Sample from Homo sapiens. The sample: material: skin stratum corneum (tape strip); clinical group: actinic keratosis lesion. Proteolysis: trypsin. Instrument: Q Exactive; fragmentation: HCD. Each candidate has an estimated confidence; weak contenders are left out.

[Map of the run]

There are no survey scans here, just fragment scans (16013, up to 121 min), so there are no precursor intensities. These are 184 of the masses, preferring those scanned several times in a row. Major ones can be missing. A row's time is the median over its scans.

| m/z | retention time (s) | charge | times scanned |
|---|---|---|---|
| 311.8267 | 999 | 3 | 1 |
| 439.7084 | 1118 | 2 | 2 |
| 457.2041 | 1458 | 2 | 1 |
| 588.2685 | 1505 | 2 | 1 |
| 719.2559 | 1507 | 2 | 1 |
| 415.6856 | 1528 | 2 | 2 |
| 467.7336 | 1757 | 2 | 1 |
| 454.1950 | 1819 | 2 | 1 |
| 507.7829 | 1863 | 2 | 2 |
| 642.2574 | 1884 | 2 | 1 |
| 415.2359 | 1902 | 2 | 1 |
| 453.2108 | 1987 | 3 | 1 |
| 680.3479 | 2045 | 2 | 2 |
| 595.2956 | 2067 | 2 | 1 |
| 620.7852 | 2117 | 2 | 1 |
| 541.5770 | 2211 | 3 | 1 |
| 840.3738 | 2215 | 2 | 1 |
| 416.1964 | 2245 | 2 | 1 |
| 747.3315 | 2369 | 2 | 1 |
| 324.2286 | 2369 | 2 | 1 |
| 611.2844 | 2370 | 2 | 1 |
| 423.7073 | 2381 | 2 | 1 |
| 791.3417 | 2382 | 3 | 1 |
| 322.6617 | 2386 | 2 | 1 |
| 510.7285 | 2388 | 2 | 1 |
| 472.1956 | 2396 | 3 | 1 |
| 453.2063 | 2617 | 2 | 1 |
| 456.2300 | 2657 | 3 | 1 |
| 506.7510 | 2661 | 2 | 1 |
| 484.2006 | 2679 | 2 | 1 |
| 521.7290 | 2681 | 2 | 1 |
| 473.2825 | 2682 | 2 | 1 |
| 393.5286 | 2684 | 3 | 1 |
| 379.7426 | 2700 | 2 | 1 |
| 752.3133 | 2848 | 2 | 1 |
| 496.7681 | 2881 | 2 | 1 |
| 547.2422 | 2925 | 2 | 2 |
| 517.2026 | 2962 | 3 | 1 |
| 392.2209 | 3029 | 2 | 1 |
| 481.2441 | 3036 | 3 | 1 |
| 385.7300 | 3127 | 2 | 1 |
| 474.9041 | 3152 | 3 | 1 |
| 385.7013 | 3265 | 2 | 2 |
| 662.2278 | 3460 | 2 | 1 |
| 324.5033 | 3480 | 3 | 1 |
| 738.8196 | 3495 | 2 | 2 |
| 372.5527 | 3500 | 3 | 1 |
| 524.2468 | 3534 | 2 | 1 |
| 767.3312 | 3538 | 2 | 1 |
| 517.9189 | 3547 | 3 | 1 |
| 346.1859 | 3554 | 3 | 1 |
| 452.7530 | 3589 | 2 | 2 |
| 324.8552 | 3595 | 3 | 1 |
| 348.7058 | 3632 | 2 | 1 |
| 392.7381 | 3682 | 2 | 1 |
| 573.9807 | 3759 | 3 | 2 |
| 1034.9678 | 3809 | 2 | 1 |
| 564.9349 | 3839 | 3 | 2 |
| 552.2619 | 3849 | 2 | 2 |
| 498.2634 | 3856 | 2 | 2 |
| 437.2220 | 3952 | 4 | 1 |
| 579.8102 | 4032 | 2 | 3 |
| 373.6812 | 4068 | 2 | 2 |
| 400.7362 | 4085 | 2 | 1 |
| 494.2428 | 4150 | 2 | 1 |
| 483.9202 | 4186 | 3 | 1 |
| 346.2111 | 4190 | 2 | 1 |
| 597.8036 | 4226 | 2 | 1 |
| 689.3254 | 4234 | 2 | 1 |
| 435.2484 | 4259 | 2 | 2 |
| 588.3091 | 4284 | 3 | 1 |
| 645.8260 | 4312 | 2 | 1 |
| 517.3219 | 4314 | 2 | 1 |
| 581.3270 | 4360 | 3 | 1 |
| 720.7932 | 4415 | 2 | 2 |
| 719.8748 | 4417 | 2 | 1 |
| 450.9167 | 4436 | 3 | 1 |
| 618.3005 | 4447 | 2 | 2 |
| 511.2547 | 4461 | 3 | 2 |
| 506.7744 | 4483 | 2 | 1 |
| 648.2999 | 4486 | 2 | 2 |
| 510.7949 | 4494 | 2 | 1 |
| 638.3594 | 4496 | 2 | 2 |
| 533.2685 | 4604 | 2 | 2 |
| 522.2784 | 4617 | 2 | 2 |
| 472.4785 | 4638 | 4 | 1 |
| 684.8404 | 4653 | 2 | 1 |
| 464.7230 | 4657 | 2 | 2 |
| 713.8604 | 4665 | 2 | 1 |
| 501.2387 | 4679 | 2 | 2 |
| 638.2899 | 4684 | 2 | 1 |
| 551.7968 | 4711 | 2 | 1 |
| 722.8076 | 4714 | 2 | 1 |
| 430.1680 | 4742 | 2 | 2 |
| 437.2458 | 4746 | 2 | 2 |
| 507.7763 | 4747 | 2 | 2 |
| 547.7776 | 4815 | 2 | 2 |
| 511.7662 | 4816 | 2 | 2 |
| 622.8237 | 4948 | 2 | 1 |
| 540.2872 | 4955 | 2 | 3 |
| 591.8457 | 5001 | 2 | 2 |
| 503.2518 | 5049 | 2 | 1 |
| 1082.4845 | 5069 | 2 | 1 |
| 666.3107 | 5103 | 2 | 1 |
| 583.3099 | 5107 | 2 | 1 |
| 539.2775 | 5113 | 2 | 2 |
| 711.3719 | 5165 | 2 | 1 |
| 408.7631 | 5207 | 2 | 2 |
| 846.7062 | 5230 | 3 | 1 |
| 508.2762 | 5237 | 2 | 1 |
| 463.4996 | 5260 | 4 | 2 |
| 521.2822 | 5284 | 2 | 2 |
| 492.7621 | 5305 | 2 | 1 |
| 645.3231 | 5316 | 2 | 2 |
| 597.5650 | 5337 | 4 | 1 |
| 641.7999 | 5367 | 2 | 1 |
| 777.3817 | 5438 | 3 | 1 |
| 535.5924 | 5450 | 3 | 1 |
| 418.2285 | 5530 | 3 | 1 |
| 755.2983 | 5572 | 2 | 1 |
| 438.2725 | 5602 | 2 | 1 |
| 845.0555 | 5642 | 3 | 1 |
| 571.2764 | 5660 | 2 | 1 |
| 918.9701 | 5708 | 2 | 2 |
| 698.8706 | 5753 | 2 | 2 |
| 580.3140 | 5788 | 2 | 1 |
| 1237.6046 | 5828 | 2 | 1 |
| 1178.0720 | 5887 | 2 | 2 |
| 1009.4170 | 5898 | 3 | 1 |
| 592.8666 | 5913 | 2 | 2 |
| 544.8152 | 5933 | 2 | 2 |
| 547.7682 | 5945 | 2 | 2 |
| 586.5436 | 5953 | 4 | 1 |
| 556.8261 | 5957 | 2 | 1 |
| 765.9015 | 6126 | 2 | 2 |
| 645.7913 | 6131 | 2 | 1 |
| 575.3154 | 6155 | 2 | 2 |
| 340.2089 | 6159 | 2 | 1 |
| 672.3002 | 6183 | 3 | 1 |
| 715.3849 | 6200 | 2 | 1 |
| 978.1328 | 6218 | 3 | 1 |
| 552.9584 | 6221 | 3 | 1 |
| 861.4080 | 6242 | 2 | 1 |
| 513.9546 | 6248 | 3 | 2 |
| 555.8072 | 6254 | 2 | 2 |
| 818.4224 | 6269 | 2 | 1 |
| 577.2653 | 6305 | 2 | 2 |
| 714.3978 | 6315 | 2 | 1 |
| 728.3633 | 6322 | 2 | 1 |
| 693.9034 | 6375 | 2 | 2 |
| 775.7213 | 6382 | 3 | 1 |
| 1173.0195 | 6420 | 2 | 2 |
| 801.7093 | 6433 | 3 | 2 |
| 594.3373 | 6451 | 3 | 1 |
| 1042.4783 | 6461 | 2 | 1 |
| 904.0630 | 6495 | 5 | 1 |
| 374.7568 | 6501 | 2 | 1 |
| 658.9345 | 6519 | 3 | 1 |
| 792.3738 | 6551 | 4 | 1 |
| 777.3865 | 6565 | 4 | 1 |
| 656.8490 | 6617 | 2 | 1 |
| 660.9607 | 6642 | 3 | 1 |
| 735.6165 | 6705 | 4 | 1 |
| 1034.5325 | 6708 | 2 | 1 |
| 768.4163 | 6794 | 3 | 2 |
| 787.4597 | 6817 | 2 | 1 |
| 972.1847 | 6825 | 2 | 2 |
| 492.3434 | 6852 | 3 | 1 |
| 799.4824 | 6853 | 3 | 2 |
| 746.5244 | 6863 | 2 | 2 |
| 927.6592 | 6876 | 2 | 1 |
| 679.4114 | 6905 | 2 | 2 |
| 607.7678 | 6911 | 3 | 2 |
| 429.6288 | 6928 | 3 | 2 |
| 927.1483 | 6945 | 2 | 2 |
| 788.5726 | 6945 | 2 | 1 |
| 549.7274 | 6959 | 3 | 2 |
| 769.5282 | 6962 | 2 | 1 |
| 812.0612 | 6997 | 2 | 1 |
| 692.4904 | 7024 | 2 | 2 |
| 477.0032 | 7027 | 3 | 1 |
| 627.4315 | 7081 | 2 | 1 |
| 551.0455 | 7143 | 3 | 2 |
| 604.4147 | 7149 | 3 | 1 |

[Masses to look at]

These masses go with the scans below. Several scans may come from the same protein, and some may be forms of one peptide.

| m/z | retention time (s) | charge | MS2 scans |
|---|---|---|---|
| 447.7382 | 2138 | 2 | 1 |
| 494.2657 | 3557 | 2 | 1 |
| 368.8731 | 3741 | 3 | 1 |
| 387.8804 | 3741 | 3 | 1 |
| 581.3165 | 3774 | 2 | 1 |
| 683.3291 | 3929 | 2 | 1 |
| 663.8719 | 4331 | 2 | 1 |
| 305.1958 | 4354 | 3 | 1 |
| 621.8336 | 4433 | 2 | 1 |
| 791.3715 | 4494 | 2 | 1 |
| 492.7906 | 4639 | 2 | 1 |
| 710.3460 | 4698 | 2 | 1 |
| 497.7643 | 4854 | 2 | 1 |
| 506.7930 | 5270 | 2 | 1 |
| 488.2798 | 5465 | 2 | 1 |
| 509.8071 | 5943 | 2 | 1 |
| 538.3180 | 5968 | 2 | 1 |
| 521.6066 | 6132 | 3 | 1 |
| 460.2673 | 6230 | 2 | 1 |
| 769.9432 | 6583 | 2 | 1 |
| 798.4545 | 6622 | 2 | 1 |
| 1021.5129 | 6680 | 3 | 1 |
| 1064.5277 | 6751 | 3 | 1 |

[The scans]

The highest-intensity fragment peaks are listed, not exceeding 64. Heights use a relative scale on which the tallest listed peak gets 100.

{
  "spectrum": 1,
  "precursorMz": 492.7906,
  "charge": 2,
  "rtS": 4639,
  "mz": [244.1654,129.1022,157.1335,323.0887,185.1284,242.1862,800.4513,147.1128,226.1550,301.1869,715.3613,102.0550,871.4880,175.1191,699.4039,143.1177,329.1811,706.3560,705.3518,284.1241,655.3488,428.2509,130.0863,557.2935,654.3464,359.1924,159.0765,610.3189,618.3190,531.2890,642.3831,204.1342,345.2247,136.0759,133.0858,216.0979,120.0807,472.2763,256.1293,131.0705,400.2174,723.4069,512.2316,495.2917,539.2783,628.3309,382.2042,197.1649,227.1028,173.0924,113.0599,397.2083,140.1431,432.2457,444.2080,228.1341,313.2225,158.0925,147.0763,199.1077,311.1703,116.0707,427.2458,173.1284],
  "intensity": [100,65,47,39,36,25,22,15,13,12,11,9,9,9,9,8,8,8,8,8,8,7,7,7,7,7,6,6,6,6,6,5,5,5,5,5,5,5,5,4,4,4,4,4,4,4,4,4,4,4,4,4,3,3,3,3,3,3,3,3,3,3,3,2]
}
Explained peaks:
* 129.1022 = y1-H2O
* 130.0863 = y1-NH3
* 147.1128 = y1
* 157.1335 = a2
* 159.0765 = TG internal
* 173.0924 = AT internal
* 185.1284 = b2
* 216.0979 = TGG internal
* 226.1550 = y2-H2O
* 228.1341 = GGI internal
* 244.1654 = y2
* 329.1811 = TGGI internal
* 359.1924 = y3
* 382.2042 = b5-H2O
* 400.2174 = b5
* 427.2458 = y9-H2O^2+
* 472.2763 = y4
* 495.2917 = b6-H2O
* 642.3831 = y6
* 699.4039 = y7
* 723.4069 = b8-H2O
* 800.4513 = y8
* 871.4880 = y9
Match: IATGGIIDPK (confidence 0.99)
From: Desmoplakin (DSP, P15924)

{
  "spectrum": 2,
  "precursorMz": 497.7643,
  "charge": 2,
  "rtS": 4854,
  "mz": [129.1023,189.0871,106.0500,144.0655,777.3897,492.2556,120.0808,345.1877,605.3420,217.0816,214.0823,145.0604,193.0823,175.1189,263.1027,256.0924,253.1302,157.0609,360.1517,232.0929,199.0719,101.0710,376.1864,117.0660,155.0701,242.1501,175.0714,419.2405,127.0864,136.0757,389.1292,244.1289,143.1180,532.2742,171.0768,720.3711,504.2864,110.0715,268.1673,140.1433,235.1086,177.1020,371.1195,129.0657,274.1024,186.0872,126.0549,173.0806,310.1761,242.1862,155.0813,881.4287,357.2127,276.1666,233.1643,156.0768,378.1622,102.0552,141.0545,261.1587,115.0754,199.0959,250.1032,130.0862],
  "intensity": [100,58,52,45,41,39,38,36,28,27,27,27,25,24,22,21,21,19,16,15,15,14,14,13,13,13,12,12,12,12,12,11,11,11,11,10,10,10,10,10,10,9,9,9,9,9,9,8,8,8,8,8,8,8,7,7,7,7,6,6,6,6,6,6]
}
Explained peaks:
* 101.0710 = Q immonium
* 106.0500 = y1
* 120.0808 = F immonium
* 175.0714 = y2-H2O
* 193.0823 = y2
* 232.0929 = y3-H2O
* 242.1862 = b2
* 244.1289 = b4-NH3^2+
* 250.1032 = y3
* 357.2127 = b3
* 360.1517 = y4-H2O
* 378.1622 = y4
* 504.2864 = b4
* 881.4287 = y8
Match: IKDFLQGSS (confidence 0.99)
From: Desmoplakin (DSP, P15924)

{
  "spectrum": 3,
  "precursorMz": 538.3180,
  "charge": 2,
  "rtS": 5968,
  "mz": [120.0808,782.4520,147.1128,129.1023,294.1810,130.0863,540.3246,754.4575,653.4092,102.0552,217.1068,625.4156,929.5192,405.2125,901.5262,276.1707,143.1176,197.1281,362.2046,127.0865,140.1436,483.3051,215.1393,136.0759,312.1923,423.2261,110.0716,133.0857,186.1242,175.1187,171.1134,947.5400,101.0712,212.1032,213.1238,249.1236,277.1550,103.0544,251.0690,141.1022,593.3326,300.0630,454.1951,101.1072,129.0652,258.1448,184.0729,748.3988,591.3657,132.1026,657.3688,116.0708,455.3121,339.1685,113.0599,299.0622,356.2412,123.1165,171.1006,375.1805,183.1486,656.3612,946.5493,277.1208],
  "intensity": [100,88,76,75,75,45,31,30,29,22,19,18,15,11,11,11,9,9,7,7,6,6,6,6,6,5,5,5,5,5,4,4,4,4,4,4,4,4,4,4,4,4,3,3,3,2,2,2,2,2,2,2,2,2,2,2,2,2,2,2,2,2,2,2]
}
Explained peaks:
* 101.1072 = K immonium
* 102.0552 = E immonium
* 120.0808 = F immonium
* 129.1023 = y1-H2O
* 130.0863 = y1-NH3
* 143.1176 = GL-CO internal
* 147.1128 = y1
* 171.1134 = GL internal
* 249.1236 = EF-CO internal
* 276.1707 = y2-H2O
* 277.1208 = EF internal
* 277.1550 = y2-NH3
* 294.1810 = y2
* 356.2412 = a3
* 405.2125 = y3-H2O
* 423.2261 = y3
* 455.3121 = a4
* 483.3051 = b4
* 540.3246 = b5
* 593.3326 = y5
* 625.4156 = a6
* 653.4092 = b6
* 754.4575 = a7
* 782.4520 = b7
* 901.5262 = a8
* 929.5192 = b8
Match: [+57.0215]-RGLVGIEFK (confidence 0.50); alternatively anything else (confidence 0.50)
From: Desmoplakin (DSP, P15924), if the peptide is right

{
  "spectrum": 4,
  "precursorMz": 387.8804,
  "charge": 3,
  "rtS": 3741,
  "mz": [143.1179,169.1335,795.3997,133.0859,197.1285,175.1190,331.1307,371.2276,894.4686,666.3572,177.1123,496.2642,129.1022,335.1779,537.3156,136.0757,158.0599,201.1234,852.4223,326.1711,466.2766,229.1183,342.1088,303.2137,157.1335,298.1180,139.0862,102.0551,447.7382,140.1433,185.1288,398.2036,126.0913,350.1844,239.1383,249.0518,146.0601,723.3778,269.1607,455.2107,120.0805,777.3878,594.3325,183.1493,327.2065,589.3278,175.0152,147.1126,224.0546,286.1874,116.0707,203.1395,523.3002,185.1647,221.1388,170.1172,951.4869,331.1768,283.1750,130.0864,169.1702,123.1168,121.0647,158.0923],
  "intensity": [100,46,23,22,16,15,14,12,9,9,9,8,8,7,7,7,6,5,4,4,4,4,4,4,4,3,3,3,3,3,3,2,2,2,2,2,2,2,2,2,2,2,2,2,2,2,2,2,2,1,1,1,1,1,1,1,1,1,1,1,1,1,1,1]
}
Explained peaks: no assignments
Match: no confident match

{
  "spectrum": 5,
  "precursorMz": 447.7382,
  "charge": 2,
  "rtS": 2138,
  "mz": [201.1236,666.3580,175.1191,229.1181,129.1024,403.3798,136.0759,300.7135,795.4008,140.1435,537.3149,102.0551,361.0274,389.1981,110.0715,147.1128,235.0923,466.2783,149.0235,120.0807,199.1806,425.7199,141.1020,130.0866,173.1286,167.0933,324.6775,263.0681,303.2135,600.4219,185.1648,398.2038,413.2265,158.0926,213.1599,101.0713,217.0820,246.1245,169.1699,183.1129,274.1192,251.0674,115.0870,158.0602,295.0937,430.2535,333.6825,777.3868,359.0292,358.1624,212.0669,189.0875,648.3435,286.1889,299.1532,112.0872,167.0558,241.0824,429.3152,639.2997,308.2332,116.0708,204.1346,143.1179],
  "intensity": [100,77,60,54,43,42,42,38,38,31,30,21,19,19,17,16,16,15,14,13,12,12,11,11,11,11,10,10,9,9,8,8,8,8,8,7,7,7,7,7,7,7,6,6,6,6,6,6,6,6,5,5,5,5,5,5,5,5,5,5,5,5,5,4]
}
Explained peaks:
* 102.0551 = E immonium
* 112.0872 = R-NH3 immonium
* 136.0759 = Y immonium
* 158.0926 = y1-NH3
* 175.1191 = y1
* 201.1236 = a2
* 229.1181 = b2
* 286.1889 = y2-NH3
* 303.2135 = y2
* 324.6775 = y5-H2O^2+
* 333.6825 = y5^2+
* 358.1624 = b3
* 389.1981 = y6-H2O^2+
* 398.2038 = y6^2+
* 466.2783 = y3
* 537.3149 = y4
* 648.3435 = y5-H2O
* 666.3580 = y5
* 777.3868 = y6-H2O
* 795.4008 = y6
Match: VEEAYKR (confidence 0.99)
From: Desmoplakin (DSP, P15924)

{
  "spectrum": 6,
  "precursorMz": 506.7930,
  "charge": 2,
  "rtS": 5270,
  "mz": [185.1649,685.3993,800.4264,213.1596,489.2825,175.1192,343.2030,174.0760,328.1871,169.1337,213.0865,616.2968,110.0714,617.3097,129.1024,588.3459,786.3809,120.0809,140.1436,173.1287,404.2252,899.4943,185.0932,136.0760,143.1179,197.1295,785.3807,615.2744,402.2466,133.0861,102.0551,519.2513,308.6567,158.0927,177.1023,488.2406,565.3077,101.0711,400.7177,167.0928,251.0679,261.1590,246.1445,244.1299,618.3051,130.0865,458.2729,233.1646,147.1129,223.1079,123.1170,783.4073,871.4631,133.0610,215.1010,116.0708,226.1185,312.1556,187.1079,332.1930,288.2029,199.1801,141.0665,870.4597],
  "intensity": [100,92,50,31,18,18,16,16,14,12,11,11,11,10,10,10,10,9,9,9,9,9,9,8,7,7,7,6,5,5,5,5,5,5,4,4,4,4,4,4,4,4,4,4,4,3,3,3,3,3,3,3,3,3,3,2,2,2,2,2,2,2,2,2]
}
Explained peaks:
* 158.0927 = y1-NH3
* 169.1337 = PV-CO internal
* 175.1192 = y1
* 185.0932 = DP-CO internal
* 185.1649 = a2
* 187.1079 = VS internal
* 197.1295 = PV internal
* 213.0865 = DP internal
* 213.1596 = b2
* 215.1010 = VD internal
* 288.2029 = y2
* 312.1556 = VDP internal
* 328.1871 = b3
* 343.2030 = y6^2+
* 400.7177 = y7^2+
* 402.2466 = y3
* 489.2825 = y4
* 588.3459 = y5
* 685.3993 = y6
* 783.4073 = y7-NH3
* 800.4264 = y7
* 899.4943 = y8
Match: IVDPVSNLR (confidence 0.99)
From: Desmoplakin (DSP, P15924)

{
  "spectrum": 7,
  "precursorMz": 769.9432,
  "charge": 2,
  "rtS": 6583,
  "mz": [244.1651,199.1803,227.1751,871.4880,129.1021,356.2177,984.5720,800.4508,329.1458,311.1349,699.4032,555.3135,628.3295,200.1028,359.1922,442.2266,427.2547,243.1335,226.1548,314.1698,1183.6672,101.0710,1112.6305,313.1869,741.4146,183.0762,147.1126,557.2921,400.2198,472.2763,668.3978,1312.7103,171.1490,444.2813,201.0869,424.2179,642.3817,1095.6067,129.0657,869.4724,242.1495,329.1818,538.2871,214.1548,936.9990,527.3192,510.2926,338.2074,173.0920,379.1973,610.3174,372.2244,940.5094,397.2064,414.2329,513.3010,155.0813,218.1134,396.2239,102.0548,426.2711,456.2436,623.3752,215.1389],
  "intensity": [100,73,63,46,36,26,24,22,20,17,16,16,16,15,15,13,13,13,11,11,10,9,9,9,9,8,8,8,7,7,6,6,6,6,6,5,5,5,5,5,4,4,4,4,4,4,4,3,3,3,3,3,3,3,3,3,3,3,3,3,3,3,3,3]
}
Against scan 1, this peptide measures about 554.31 Da heavier. Recurring here: scan 1's y1, y2, y3, y4, y6, y7, y8 and y9.
Explained peaks:
* 101.0710 = Q immonium
* 102.0548 = E immonium
* 129.1021 = y1-H2O
* 147.1126 = y1
* 155.0813 = AT-H2O internal
* 173.0920 = AT internal
* 183.0762 = EA-H2O internal
* 199.1803 = a2
* 200.1028 = AQ internal
* 201.0869 = EA internal
* 214.1548 = QI-CO internal
* 215.1389 = LE-CO internal
* 226.1548 = y2-H2O
* 227.1751 = b2
* 242.1495 = QI internal
* 243.1335 = LE internal
* 244.1651 = y2
* 311.1349 = EAQ-H2O internal
* 313.1869 = AQI internal
* 314.1698 = LEA internal
* 329.1458 = EAQ internal
* 329.1818 = TGGI internal
* 338.2074 = b3-H2O
* 356.2177 = b3
* 359.1922 = y3
* 414.2329 = QIAT internal
* 427.2547 = b4
* 442.2266 = LEAQ internal
* 472.2763 = y4
* 527.3192 = a5
* 538.2871 = b5-NH3
* 555.3135 = b5
* 642.3817 = y6
* 668.3978 = b6
* 699.4032 = y7
* 800.4508 = y8
* 871.4880 = y9
* 984.5720 = y10
* 1095.6067 = y11-NH3
* 1112.6305 = y11
* 1183.6672 = y12
* 1312.7103 = y13
Match: LLEAQIATGGIIDPK (confidence 0.99)
From: Desmoplakin (DSP, P15924)

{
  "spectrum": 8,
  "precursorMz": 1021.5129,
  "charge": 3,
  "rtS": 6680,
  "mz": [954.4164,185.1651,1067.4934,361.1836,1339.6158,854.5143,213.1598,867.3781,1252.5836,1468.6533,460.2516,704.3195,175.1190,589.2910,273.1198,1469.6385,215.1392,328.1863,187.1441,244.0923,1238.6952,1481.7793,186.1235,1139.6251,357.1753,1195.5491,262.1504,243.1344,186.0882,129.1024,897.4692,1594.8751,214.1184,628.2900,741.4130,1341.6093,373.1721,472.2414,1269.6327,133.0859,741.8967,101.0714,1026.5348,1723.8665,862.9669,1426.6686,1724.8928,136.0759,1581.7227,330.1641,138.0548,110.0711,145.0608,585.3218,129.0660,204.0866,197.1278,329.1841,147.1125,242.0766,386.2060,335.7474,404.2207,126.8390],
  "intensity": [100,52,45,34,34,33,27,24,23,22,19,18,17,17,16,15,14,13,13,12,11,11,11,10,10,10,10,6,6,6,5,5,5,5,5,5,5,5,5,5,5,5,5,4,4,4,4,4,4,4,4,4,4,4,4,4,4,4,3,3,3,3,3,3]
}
Explained peaks:
* 101.0714 = Q immonium
* 136.0759 = Y immonium
* 145.0608 = SG internal
* 175.1190 = y1
* 185.1651 = a2
* 186.0882 = GQ internal
* 186.1235 = VN-CO internal
* 213.1598 = b2
* 214.1184 = VN internal
* 215.1392 = EL-CO internal
* 243.1344 = EL internal
* 244.0923 = NE internal
* 273.1198 = SGQ internal
* 328.1863 = b3
* 329.1841 = QIS internal
* 330.1641 = LES internal
* 357.1753 = NEL internal
* 361.1836 = y3
* 373.1721 = DSGI internal
* 386.2060 = SGQI internal
* 460.2516 = y4
* 472.2414 = b5
* 585.3218 = b6
* 589.2910 = y5
* 628.2900 = PSTVNE internal
* 704.3195 = y6
* 741.4130 = b14^2+
* 854.5143 = b8
* 867.3781 = y7
* 897.4692 = b17-NH3^2+
* 954.4164 = y8
* 1067.4934 = y9
* 1139.6251 = b11
* 1195.5491 = y10
* 1238.6952 = b12
* 1252.5836 = y11
* 1339.6158 = y12
* 1468.6533 = y13
* 1481.7793 = b14
* 1581.7227 = y14
* 1594.8751 = b15
Match: LVDSGILRPSTVNELESGQISYDEVGER (confidence 0.99)
From: Desmoplakin (DSP, P15924)

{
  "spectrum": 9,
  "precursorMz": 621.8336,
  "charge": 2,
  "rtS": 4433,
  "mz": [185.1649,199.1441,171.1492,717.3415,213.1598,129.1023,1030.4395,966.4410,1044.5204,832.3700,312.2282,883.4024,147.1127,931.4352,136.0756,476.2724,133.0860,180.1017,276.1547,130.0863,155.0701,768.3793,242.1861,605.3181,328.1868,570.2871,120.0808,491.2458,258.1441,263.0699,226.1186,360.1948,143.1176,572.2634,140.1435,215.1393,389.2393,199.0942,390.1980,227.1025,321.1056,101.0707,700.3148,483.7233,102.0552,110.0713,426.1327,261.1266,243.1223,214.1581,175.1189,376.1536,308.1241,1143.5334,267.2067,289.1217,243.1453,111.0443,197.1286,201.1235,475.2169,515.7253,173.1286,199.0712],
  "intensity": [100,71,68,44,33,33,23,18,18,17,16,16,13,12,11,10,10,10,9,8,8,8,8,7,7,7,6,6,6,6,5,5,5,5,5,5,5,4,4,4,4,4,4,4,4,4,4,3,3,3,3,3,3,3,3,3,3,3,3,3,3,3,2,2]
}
Explained peaks:
* 102.0552 = E immonium
* 171.1492 = a2
* 199.1441 = b2
* 258.1441 = y2-H2O
* 276.1547 = y2
* 312.2282 = b3
* 328.1868 = IVD internal
* 390.1980 = y3
* 491.2458 = y4
* 570.2871 = PETNK internal
* 700.3148 = y6-NH3
* 717.3415 = y6
* 832.3700 = y7
* 931.4352 = y8
* 1044.5204 = y9
Match: VVIVDPETNKE (confidence 0.99)
From: Desmoplakin (DSP, P15924)

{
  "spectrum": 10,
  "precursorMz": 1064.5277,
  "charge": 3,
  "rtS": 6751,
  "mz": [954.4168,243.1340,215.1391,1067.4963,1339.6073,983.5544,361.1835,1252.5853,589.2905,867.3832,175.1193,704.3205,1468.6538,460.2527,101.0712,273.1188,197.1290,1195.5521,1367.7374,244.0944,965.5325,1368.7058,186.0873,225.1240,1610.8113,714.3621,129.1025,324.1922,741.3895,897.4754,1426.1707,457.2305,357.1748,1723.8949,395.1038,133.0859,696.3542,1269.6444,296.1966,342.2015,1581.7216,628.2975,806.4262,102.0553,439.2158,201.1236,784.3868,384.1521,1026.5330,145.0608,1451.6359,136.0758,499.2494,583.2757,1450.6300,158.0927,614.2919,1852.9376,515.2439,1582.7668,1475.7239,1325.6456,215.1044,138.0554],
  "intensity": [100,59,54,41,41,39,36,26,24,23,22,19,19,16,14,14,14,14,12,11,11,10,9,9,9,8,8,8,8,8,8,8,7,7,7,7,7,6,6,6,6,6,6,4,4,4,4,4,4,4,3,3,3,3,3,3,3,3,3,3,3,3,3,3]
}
Relative to scan 8, the neutral mass is about 129.04 Da heavier. Shared peaks include that scan's y7, y8, y9, y10, y11, y12, y13 and y14. Shifted by that mass: scan 8's b2 to 342.2015 (b3 here), b3 to 457.2305 (b4 here), b6 to 714.3621 (b7 here), b8 to 983.5544 (b9 here), b12 to 1367.7374 (b13 here).
Explained peaks:
* 101.0712 = Q immonium
* 102.0553 = a1
* 136.0758 = Y immonium
* 145.0608 = SG internal
* 158.0927 = y1-NH3
* 175.1193 = y1
* 186.0873 = GQ internal
* 201.1236 = TV internal
* 215.1044 = VD internal
* 215.1391 = a2
* 225.1240 = b2-H2O
* 243.1340 = b2
* 244.0944 = NE internal
* 273.1188 = SGQ internal
* 324.1922 = b3-H2O
* 342.2015 = b3
* 357.1748 = NEL internal
* 361.1835 = y3
* 439.2158 = b4-H2O
* 457.2305 = b4
* 460.2527 = y4
* 499.2494 = PSTVN internal
* 583.2757 = b6-H2O
* 589.2905 = y5
* 696.3542 = b7-H2O
* 704.3205 = y6
* 714.3621 = b7
* 741.3895 = b14^2+
* 867.3832 = y7
* 954.4168 = y8
* 965.5325 = b9-H2O
* 983.5544 = b9
* 1067.4963 = y9
* 1195.5521 = y10
* 1252.5853 = y11
* 1339.6073 = y12
* 1367.7374 = b13
* 1450.6300 = y13-H2O
* 1451.6359 = y13-NH3
* 1468.6538 = y13
* 1581.7216 = y14
* 1610.8113 = b15
* 1723.8949 = b16
* 1852.9376 = b17
Match: ELVDSGILRPSTVNELESGQISYDEVGER (confidence 0.99)
From: Desmoplakin (DSP, P15924)

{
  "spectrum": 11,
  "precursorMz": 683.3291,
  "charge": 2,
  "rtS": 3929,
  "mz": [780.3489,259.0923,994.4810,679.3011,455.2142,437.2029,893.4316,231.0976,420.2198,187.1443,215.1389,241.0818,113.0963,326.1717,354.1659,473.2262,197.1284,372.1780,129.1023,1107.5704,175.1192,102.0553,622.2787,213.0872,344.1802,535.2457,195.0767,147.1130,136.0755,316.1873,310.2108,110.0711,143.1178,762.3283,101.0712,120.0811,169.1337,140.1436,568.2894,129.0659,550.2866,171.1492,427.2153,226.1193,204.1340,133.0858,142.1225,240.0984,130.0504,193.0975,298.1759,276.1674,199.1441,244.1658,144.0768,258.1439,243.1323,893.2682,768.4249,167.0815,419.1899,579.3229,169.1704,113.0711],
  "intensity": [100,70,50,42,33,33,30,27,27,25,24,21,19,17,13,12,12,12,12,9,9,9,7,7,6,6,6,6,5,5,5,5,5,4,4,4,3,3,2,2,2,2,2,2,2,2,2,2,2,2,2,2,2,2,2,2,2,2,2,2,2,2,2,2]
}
Explained peaks:
* 102.0553 = a1
* 175.1192 = y1
* 187.1443 = IT-CO internal
* 197.1284 = IT-H2O internal
* 215.1389 = IT internal
* 231.0976 = a2
* 241.0818 = b2-H2O
* 243.1323 = EI internal
* 259.0923 = b2
* 276.1674 = y2
* 298.1759 = TIT-H2O internal
* 316.1873 = TIT internal
* 344.1802 = a3
* 354.1659 = b3-H2O
* 372.1780 = b3
* 420.2198 = y4
* 455.2142 = b4-H2O
* 473.2262 = b4
* 535.2457 = y5
* 622.2787 = y6
* 679.3011 = y7
* 780.3489 = y8
* 893.4316 = y9
* 994.4810 = y10
* 1107.5704 = y11
Match: EEITITGSDGSTR (confidence 0.99)
From: Desmoplakin (DSP, P15924)

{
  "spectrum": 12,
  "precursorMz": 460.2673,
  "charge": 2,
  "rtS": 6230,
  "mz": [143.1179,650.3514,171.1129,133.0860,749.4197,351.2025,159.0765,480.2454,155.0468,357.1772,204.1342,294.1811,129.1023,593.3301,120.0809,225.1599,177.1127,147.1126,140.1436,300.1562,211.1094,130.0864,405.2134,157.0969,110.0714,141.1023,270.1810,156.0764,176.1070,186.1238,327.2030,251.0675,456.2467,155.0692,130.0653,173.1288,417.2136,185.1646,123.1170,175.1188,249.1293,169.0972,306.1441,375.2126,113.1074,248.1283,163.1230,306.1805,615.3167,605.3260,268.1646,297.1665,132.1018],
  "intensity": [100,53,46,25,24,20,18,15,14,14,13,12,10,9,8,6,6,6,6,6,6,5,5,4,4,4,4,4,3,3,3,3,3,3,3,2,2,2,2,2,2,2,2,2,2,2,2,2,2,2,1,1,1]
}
Explained peaks:
* 120.0809 = F immonium
* 129.1023 = y1-H2O
* 130.0864 = y1-NH3
* 143.1179 = a2
* 147.1126 = y1
* 157.0969 = VG internal
* 171.1129 = b2
* 270.1810 = b3
* 294.1811 = y2
* 297.1665 = y4^2+
* 300.1562 = IE[+57.0215] internal
* 327.2030 = b4
* 357.1772 = GIE[+57.0215] internal
* 375.2126 = y6^2+
* 456.2467 = VGIE[+57.0215] internal
* 480.2454 = y3
* 593.3301 = y4
* 650.3514 = y5
* 749.4197 = y6
Match: GLVGIE[+57.0215]FK (confidence 0.70); alternatively anything else (confidence 0.30)
From: Desmoplakin (DSP, P15924), if the peptide is right

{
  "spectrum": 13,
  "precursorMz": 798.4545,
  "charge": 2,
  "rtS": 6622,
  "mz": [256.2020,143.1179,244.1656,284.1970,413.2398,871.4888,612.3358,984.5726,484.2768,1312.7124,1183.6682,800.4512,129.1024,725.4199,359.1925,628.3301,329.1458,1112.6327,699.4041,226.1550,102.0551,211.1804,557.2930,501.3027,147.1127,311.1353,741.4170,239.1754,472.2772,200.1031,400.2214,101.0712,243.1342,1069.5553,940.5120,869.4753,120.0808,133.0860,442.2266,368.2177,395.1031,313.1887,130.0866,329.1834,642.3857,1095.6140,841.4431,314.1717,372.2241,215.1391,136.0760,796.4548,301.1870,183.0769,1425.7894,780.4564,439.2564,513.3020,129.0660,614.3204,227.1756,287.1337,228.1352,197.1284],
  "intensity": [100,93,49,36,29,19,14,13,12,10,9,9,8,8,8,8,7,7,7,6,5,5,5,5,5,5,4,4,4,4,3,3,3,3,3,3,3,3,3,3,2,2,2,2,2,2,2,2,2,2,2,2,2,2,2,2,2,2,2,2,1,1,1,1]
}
Relative to scan 7, this peptide measures about 57.02 Da heavier. Recurring here: scan 7's y6, y7, y8, y9, y10, y11, y12 and y13. Moved by the same mass: scan 7's b2 to 284.1970, b3 to 413.2398, b4 to 484.2768, b5 to 612.3358, b6 to 725.4199.
Explained peaks:
* 101.0712 = Q immonium
* 102.0551 = E immonium
* 129.1024 = y1-H2O
* 130.0866 = y1-NH3
* 143.1179 = a1
* 147.1127 = y1
* 200.1031 = AQ internal
* 215.1391 = LE-CO internal
* 226.1550 = y2-H2O
* 227.1756 = II internal
* 228.1352 = GGI internal
* 243.1342 = LE internal
* 244.1656 = y2
* 256.2020 = a2
* 284.1970 = b2
* 287.1337 = ATGG internal
* 311.1353 = EAQ-H2O internal
* 313.1887 = AQI internal
* 314.1717 = LEA internal
* 329.1458 = EAQ internal
* 329.1834 = TGGI internal
* 359.1925 = y3
* 413.2398 = b3
* 439.2564 = IIDP internal
* 442.2266 = LEAQ internal
* 472.2772 = y4
* 484.2768 = b4
* 612.3358 = b5
* 642.3857 = y6
* 699.4041 = y7
* 725.4199 = b6
* 796.4548 = b7
* 800.4512 = y8
* 871.4888 = y9
* 984.5726 = y10
* 1095.6140 = y11-NH3
* 1112.6327 = y11
* 1183.6682 = y12
* 1312.7124 = y13
* 1425.7894 = y14
Match: [+57.0215]-LLEAQIATGGIIDPK (confidence 0.90)
From: Desmoplakin (DSP, P15924)

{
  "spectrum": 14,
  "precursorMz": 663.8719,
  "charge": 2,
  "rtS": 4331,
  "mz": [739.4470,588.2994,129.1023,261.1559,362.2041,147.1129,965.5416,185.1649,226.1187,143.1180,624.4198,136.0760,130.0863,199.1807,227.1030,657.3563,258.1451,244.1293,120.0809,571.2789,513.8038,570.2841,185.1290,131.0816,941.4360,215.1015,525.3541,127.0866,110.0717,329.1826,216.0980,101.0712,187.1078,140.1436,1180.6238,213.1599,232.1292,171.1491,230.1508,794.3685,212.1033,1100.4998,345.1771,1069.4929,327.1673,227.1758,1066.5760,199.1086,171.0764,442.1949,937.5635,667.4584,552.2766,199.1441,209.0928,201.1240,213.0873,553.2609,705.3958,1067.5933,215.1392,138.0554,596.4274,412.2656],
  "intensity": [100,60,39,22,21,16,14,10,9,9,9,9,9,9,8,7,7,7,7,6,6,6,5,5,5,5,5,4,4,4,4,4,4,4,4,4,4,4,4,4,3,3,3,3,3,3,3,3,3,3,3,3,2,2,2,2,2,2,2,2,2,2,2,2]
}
Explained peaks:
* 129.1023 = y1-H2O
* 130.0863 = y1-NH3
* 147.1129 = y1
* 171.1491 = VV-CO internal
* 185.1649 = VI-CO internal
* 187.1078 = VD-CO internal
* 199.1086 = PE-CO internal
* 199.1441 = VV internal
* 209.0928 = PE-H2O internal
* 213.0873 = DP internal
* 213.1599 = VI internal
* 215.1015 = VD internal
* 216.0980 = TN internal
* 227.1030 = PE internal
* 244.1293 = y2-NH3
* 261.1559 = y2
* 345.1771 = y3-NH3
* 362.2041 = y3
* 412.2656 = b3
* 442.1949 = PETN internal
* 525.3541 = b4
* 570.2841 = y5-H2O
* 588.2994 = y5
* 596.4274 = a5
* 624.4198 = b5
* 739.4470 = b6
* 965.5416 = b8
* 1180.6238 = b10
Match: [+57.0215]-RVVIVDPETNK (confidence 0.65); alternatively anything else (confidence 0.35)
From: Desmoplakin (DSP, P15924), if the peptide is right

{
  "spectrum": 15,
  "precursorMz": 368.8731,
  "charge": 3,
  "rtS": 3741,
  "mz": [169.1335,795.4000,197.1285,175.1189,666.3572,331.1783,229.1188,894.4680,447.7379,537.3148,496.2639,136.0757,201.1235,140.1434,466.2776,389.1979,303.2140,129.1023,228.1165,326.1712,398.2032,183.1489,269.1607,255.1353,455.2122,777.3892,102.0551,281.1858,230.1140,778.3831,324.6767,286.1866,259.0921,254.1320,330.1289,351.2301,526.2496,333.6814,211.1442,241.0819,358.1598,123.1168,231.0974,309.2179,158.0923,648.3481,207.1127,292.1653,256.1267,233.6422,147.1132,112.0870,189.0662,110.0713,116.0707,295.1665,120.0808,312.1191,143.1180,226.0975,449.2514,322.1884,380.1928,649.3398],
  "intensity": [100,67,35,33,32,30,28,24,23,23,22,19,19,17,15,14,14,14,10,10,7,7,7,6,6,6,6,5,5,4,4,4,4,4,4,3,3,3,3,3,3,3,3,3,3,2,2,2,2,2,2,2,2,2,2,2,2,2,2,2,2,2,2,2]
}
Relative to scan 5, the neutral mass is about 210.14 Da heavier. Shared peaks include that scan's y1, y2, y3, y4, y5, y5^2+, y6 and y6^2+.
Explained peaks:
* 102.0551 = E immonium
* 112.0870 = R-NH3 immonium
* 136.0757 = Y immonium
* 158.0923 = y1-NH3
* 169.1335 = PV-CO internal
* 175.1189 = y1
* 183.1489 = a2
* 197.1285 = PV internal
* 201.1235 = VE-CO internal
* 211.1442 = b2
* 229.1188 = VE internal
* 231.0974 = EE-CO internal
* 233.6422 = y3^2+
* 241.0819 = EE-H2O internal
* 259.0921 = EE internal
* 269.1607 = y4^2+
* 286.1866 = y2-NH3
* 292.1653 = YK internal
* 303.2140 = y2
* 312.1191 = EEA-H2O internal
* 324.6767 = y5-H2O^2+
* 326.1712 = PVE internal
* 330.1289 = EEA internal
* 331.1783 = y8^3+
* 333.6814 = y5^2+
* 358.1598 = VEE internal
* 389.1979 = y6-H2O^2+
* 398.2032 = y6^2+
* 447.7379 = y7^2+
* 449.2514 = y3-NH3
* 455.2122 = PVEE internal
* 466.2776 = y3
* 496.2639 = y8^2+
* 526.2496 = PVEEA internal
* 537.3148 = y4
* 648.3481 = y5-H2O
* 666.3572 = y5
* 777.3892 = y6-H2O
* 795.4000 = y6
* 894.4680 = y7
Match: LPVEEAYKR (confidence 0.99)
From: Desmoplakin (DSP, P15924)

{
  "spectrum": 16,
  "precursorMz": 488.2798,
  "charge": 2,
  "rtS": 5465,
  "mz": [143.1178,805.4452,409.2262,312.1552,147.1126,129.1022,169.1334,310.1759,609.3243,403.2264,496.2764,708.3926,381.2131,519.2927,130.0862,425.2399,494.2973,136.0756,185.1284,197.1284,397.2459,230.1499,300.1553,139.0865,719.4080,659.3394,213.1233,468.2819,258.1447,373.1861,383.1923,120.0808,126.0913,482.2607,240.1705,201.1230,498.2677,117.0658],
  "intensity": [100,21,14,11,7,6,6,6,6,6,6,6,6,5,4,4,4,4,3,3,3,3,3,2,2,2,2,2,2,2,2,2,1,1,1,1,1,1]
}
Explained peaks:
* 129.1022 = y1-H2O
* 130.0862 = y1-NH3
* 136.0756 = Y immonium
* 143.1178 = a1
* 147.1126 = y1
* 169.1334 = PV-CO internal
* 185.1284 = IA internal
* 197.1284 = PV internal
* 240.1705 = a2
* 300.1553 = DIA internal
* 310.1759 = y2
* 312.1552 = PVD internal
* 381.2131 = y3
* 403.2264 = y7^2+
* 425.2399 = PVDI internal
* 482.2607 = b4
* 494.2973 = y4
* 496.2764 = PVDIA internal
* 609.3243 = y5
* 659.3394 = PVDIAY internal
* 708.3926 = y6
* 805.4452 = y7
Match: [+57.0215]-LPVDIAYK (confidence 0.90)
From: Desmoplakin (DSP, P15924)

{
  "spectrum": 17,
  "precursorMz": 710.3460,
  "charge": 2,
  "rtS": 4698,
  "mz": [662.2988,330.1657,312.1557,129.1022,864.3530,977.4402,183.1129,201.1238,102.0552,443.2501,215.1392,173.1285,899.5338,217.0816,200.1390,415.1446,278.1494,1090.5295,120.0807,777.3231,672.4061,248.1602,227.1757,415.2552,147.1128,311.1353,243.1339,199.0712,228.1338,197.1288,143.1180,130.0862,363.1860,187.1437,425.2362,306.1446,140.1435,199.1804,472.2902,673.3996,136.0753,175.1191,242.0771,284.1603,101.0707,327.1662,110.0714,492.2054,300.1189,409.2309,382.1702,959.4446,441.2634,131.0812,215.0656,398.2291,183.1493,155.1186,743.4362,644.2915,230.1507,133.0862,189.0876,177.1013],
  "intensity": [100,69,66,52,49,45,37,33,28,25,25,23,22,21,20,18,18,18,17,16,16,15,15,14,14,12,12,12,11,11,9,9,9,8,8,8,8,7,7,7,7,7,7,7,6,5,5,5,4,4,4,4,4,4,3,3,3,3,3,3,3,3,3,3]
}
Explained peaks:
* 102.0552 = E immonium
* 129.1022 = y1-H2O
* 130.0862 = y1-NH3
* 147.1128 = y1
* 173.1285 = a2
* 183.1129 = b2-H2O
* 189.0876 = SE-CO internal
* 199.0712 = SE-H2O internal
* 199.1804 = IL-CO internal
* 201.1238 = b2
* 215.1392 = EI-CO internal
* 217.0816 = SE internal
* 227.1757 = IL internal
* 230.1507 = y2-H2O
* 243.1339 = EI internal
* 248.1602 = y2
* 300.1189 = SDP internal
* 312.1557 = b3-H2O
* 330.1657 = b3
* 363.1860 = y3
* 415.1446 = DPSD internal
* 415.2552 = a4
* 425.2362 = b4-H2O
* 443.2501 = b4
* 644.2915 = y6-H2O
* 662.2988 = y6
* 777.3231 = y7
* 864.3530 = y8
* 977.4402 = y9
* 1090.5295 = y10
Match: LSEILSDPSDDTK (confidence 0.99)
From: Desmoplakin (DSP, P15924)

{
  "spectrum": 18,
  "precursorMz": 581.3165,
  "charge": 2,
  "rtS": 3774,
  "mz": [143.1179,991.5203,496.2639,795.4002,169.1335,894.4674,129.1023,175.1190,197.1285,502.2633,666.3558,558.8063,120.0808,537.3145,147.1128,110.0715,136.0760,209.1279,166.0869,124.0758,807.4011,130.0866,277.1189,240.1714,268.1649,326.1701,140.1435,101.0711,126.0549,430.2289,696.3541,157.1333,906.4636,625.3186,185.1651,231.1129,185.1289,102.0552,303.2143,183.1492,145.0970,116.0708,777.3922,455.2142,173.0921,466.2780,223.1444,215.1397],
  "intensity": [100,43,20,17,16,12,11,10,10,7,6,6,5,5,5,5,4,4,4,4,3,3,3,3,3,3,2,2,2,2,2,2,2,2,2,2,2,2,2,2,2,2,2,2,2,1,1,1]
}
Compared with scan 15, this peptide measures about 57.02 Da heavier. Recurring here: that scan's y1, y2, y3, y4, y5, y6, y7 and y8^2+. Moved by the same mass: that scan's b2 to 268.1649.
Explained peaks:
* 102.0552 = E immonium
* 136.0760 = Y immonium
* 143.1179 = a1
* 169.1335 = PV-CO internal
* 175.1190 = y1
* 197.1285 = PV internal
* 240.1714 = a2
* 268.1649 = b2
* 303.2143 = y2
* 326.1701 = PVE internal
* 455.2142 = PVEE internal
* 466.2780 = y3
* 496.2639 = y8^2+
* 537.3145 = y4
* 625.3186 = b5
* 666.3558 = y5
* 696.3541 = b6
* 777.3922 = y6-H2O
* 795.4002 = y6
* 894.4674 = y7
* 991.5203 = y8
Match: [+57.0215]-LPVEEAYKR (confidence 0.90)
From: Desmoplakin (DSP, P15924)

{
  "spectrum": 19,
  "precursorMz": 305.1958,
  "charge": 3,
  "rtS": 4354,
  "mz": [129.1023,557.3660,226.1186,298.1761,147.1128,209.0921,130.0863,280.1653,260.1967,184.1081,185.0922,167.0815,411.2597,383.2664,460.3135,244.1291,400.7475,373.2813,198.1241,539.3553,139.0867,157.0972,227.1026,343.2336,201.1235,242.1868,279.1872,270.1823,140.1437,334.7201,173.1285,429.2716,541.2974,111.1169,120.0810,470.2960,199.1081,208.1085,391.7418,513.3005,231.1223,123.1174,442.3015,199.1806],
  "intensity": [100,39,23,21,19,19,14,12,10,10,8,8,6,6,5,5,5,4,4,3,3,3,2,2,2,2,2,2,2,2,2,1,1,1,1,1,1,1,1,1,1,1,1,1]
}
Explained peaks:
* 129.1023 = y1-H2O
* 130.0863 = y1-NH3
* 147.1128 = y1
* 157.0972 = a2
* 167.0815 = b2-H2O
* 185.0922 = b2
* 242.1868 = y2-H2O
* 260.1967 = y2
* 270.1823 = a3
* 280.1653 = b3-H2O
* 298.1761 = b3
* 373.2813 = y3
* 470.2960 = LDKL internal
* 513.3005 = a5
* 541.2974 = b5
Match: T[-18.0106]TLDKLLK (confidence 0.45); alternatively TT[-18.0106]LDKLLK (confidence 0.45); alternatively anything else (confidence 0.10)
From: Desmoplakin (DSP, P15924)

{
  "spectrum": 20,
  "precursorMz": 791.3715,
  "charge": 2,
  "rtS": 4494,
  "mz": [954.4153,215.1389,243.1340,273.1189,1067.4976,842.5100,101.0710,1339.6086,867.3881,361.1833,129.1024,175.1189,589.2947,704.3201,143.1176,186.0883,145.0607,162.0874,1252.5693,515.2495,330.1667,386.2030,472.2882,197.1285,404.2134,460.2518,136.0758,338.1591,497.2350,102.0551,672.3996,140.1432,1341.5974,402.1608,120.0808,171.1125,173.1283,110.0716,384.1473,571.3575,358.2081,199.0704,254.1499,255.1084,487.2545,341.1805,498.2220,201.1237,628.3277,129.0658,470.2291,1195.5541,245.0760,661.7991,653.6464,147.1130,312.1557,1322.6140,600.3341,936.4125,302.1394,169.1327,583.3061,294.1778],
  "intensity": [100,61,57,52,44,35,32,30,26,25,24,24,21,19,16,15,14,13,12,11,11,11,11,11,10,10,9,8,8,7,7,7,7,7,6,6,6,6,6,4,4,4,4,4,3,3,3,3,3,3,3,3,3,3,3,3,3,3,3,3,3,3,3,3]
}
Against scan 8, this peptide measures about 1480.79 Da lighter. Shared peaks include that scan's y5, y6, y7, y8, y9, y10, y11 and y12.
Explained peaks:
* 101.0710 = Q immonium
* 102.0551 = E immonium
* 136.0758 = Y immonium
* 145.0607 = SG internal
* 173.1283 = IS-CO internal
* 175.1189 = y1
* 186.0883 = GQ internal
* 201.1237 = IS internal
* 215.1389 = a2
* 243.1340 = b2
* 245.0760 = DE internal
* 255.1084 = SGQ-H2O internal
* 273.1189 = SGQ internal
* 312.1557 = b3-H2O
* 330.1667 = b3
* 361.1833 = y3
* 386.2030 = SGQI internal
* 402.1608 = ESGQ internal
* 460.2518 = y4
* 487.2545 = a5
* 497.2350 = b5-H2O
* 498.2220 = b5-NH3
* 515.2495 = b5
* 589.2947 = y5
* 600.3341 = a6
* 628.3277 = b6
* 661.7991 = y12-NH3^2+
* 704.3201 = y6
* 867.3881 = y7
* 936.4125 = y8-H2O
* 954.4153 = y8
* 1067.4976 = y9
* 1195.5541 = y10
* 1252.5693 = y11
* 1339.6086 = y12
Match: LESGQISYDEVGER (confidence 0.99)
From: Desmoplakin (DSP, P15924)

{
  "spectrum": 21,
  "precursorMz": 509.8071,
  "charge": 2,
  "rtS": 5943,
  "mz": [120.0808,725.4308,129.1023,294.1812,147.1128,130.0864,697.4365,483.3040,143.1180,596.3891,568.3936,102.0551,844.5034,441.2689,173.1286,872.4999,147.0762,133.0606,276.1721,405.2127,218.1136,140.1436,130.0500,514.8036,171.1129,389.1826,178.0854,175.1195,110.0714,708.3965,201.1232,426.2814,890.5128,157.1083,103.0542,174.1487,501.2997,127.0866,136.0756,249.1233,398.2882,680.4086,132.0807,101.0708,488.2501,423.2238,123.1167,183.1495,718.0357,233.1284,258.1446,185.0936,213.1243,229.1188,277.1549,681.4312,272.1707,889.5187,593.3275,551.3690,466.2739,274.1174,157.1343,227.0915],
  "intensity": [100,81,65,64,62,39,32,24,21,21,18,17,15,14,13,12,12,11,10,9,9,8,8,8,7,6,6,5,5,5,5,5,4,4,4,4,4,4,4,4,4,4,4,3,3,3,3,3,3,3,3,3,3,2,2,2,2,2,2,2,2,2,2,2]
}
Explained peaks:
* 102.0551 = E immonium
* 120.0808 = F immonium
* 129.1023 = y1-H2O
* 130.0864 = y1-NH3
* 143.1180 = GL-CO internal
* 147.1128 = y1
* 171.1129 = GL internal
* 276.1721 = y2-H2O
* 277.1549 = y2-NH3
* 294.1812 = y2
* 398.2882 = a4
* 405.2127 = y3-H2O
* 423.2238 = y3
* 426.2814 = b4
* 466.2739 = b5-NH3
* 483.3040 = b5
* 568.3936 = a6
* 593.3275 = y5
* 596.3891 = b6
* 697.4365 = a7
* 725.4308 = b7
* 844.5034 = a8
* 872.4999 = b8
Match: RGLVGIEFK (confidence 0.98)
From: Desmoplakin (DSP, P15924)

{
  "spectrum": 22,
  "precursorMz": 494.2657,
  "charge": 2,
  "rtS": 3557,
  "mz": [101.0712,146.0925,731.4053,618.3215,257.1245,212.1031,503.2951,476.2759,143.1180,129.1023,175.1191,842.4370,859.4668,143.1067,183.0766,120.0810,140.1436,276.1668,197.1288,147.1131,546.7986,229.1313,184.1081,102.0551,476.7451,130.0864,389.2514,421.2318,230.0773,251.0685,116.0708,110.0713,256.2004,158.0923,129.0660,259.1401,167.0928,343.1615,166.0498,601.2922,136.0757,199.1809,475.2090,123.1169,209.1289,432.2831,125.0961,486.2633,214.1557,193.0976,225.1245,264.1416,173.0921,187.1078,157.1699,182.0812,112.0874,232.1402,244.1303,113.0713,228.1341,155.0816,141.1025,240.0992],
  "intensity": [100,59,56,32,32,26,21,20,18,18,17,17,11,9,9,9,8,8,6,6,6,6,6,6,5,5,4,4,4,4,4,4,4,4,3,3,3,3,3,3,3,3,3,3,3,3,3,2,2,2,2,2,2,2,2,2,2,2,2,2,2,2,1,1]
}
Explained peaks:
* 101.0712 = a1
* 112.0874 = R-NH3 immonium
* 129.0660 = b1
* 158.0923 = y1-NH3
* 175.1191 = y1
* 228.1341 = NL internal
* 229.1313 = a2
* 230.0773 = DN internal
* 240.0992 = b2-NH3
* 257.1245 = b2
* 259.1401 = y2-NH3
* 276.1668 = y2
* 343.1615 = IDN internal
* 389.2514 = y3
* 421.2318 = y7-H2O^2+
* 486.2633 = y4-NH3
* 503.2951 = y4
* 601.2922 = y5-NH3
* 618.3215 = y5
* 731.4053 = y6
* 842.4370 = y7-NH3
* 859.4668 = y7
Match: [+57.0215]-AQIDNLTR (confidence 0.90)
From: Desmoplakin (DSP, P15924)

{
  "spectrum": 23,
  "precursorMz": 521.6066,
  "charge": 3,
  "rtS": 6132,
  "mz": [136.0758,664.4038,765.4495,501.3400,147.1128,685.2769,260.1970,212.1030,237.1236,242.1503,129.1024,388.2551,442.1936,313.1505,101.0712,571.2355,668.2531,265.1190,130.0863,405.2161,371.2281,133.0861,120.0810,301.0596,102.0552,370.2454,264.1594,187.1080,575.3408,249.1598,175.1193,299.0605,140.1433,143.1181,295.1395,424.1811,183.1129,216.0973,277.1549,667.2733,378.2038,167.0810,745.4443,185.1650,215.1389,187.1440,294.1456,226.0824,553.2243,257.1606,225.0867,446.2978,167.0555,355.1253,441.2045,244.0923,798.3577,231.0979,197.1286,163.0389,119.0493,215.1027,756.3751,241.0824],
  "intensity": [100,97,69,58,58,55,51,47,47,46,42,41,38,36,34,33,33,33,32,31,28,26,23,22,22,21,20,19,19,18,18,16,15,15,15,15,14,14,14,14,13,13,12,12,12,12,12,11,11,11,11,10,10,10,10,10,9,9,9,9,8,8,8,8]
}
Explained peaks:
* 101.0712 = Q immonium
* 102.0552 = E immonium
* 129.1024 = y1-H2O
* 130.0863 = y1-NH3
* 136.0758 = Y immonium
* 147.1128 = y1
* 187.1440 = LT-CO internal
* 197.1286 = LT-H2O internal
* 212.1030 = b2
* 215.1389 = LT internal
* 216.0973 = NT internal
* 226.0824 = EN-H2O internal
* 231.0979 = TE internal
* 237.1236 = TY-CO internal
* 242.1503 = LQ internal
* 244.0923 = EN internal
* 249.1598 = YL-CO internal
* 260.1970 = y2
* 265.1190 = TY internal
* 277.1549 = YL internal
* 295.1395 = b3-H2O
* 313.1505 = b3
* 370.2454 = y3-H2O
* 371.2281 = y3-NH3
* 378.2038 = LTY internal
* 388.2551 = y3
* 405.2161 = YLQ internal
* 424.1811 = b4-H2O
* 442.1936 = b4
* 501.3400 = y4
* 553.2243 = b5-H2O
* 571.2355 = b5
* 664.4038 = y5
* 667.2733 = b6-H2O
* 668.2531 = b6-NH3
* 685.2769 = b6
* 765.4495 = y6
* 798.3577 = b7
Match: PNTEENLTYLQLK (confidence 0.99)
From: Desmoplakin (DSP, P15924)

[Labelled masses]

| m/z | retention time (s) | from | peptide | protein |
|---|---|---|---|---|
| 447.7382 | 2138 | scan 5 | VEEAYKR | DSP |
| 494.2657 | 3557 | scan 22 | [+57.0215]-AQIDNLTR | DSP |
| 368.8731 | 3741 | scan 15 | LPVEEAYKR | DSP |
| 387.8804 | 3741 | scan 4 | unassigned | - |
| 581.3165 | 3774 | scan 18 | [+57.0215]-LPVEEAYKR | DSP |
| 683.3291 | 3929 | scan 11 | EEITITGSDGSTR | DSP |
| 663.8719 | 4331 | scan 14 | [+57.0215]-RVVIVDPETNK (uncertain) | DSP, if the peptide is right |
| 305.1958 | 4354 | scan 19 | T[-18.0106]TLDKLLK (site uncertain) | DSP |
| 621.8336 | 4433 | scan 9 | VVIVDPETNKE | DSP |
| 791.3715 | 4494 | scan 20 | LESGQISYDEVGER | DSP |
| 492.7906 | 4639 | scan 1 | IATGGIIDPK | DSP |
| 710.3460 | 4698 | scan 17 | LSEILSDPSDDTK | DSP |
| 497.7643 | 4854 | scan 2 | IKDFLQGSS | DSP |
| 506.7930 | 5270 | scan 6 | IVDPVSNLR | DSP |
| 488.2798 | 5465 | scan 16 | [+57.0215]-LPVDIAYK | DSP |
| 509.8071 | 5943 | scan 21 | RGLVGIEFK | DSP |
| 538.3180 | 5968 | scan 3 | [+57.0215]-RGLVGIEFK (uncertain) | DSP, if the peptide is right |
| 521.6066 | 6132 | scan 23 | PNTEENLTYLQLK | DSP |
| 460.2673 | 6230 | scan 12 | GLVGIE[+57.0215]FK (uncertain) | DSP, if the peptide is right |
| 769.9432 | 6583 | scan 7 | LLEAQIATGGIIDPK | DSP |
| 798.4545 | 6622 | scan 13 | [+57.0215]-LLEAQIATGGIIDPK | DSP |
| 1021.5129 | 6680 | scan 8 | LVDSGILRPSTVNELESGQISYDEVGER | DSP |
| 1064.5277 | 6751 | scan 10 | ELVDSGILRPSTVNELESGQISYDEVGER | DSP |

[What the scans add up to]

- Scans 1, 2, 5, 6, 7, 8, 9, 10, 11, 13, 15, 16, 17, 18, 19, 20, 21, 22 and 23: 17 peptides of Desmoplakin (DSP, P15924). These scans cover residues 1393-1400, 1989-1996, 2221-2258, 2301-2326, 2367-2381, 2386-2393, 2401-2413, 2418-2430, 2466-2476 and 2504-2516 of its 2871 residues. Scans 3, 12 and 14 may belong here too.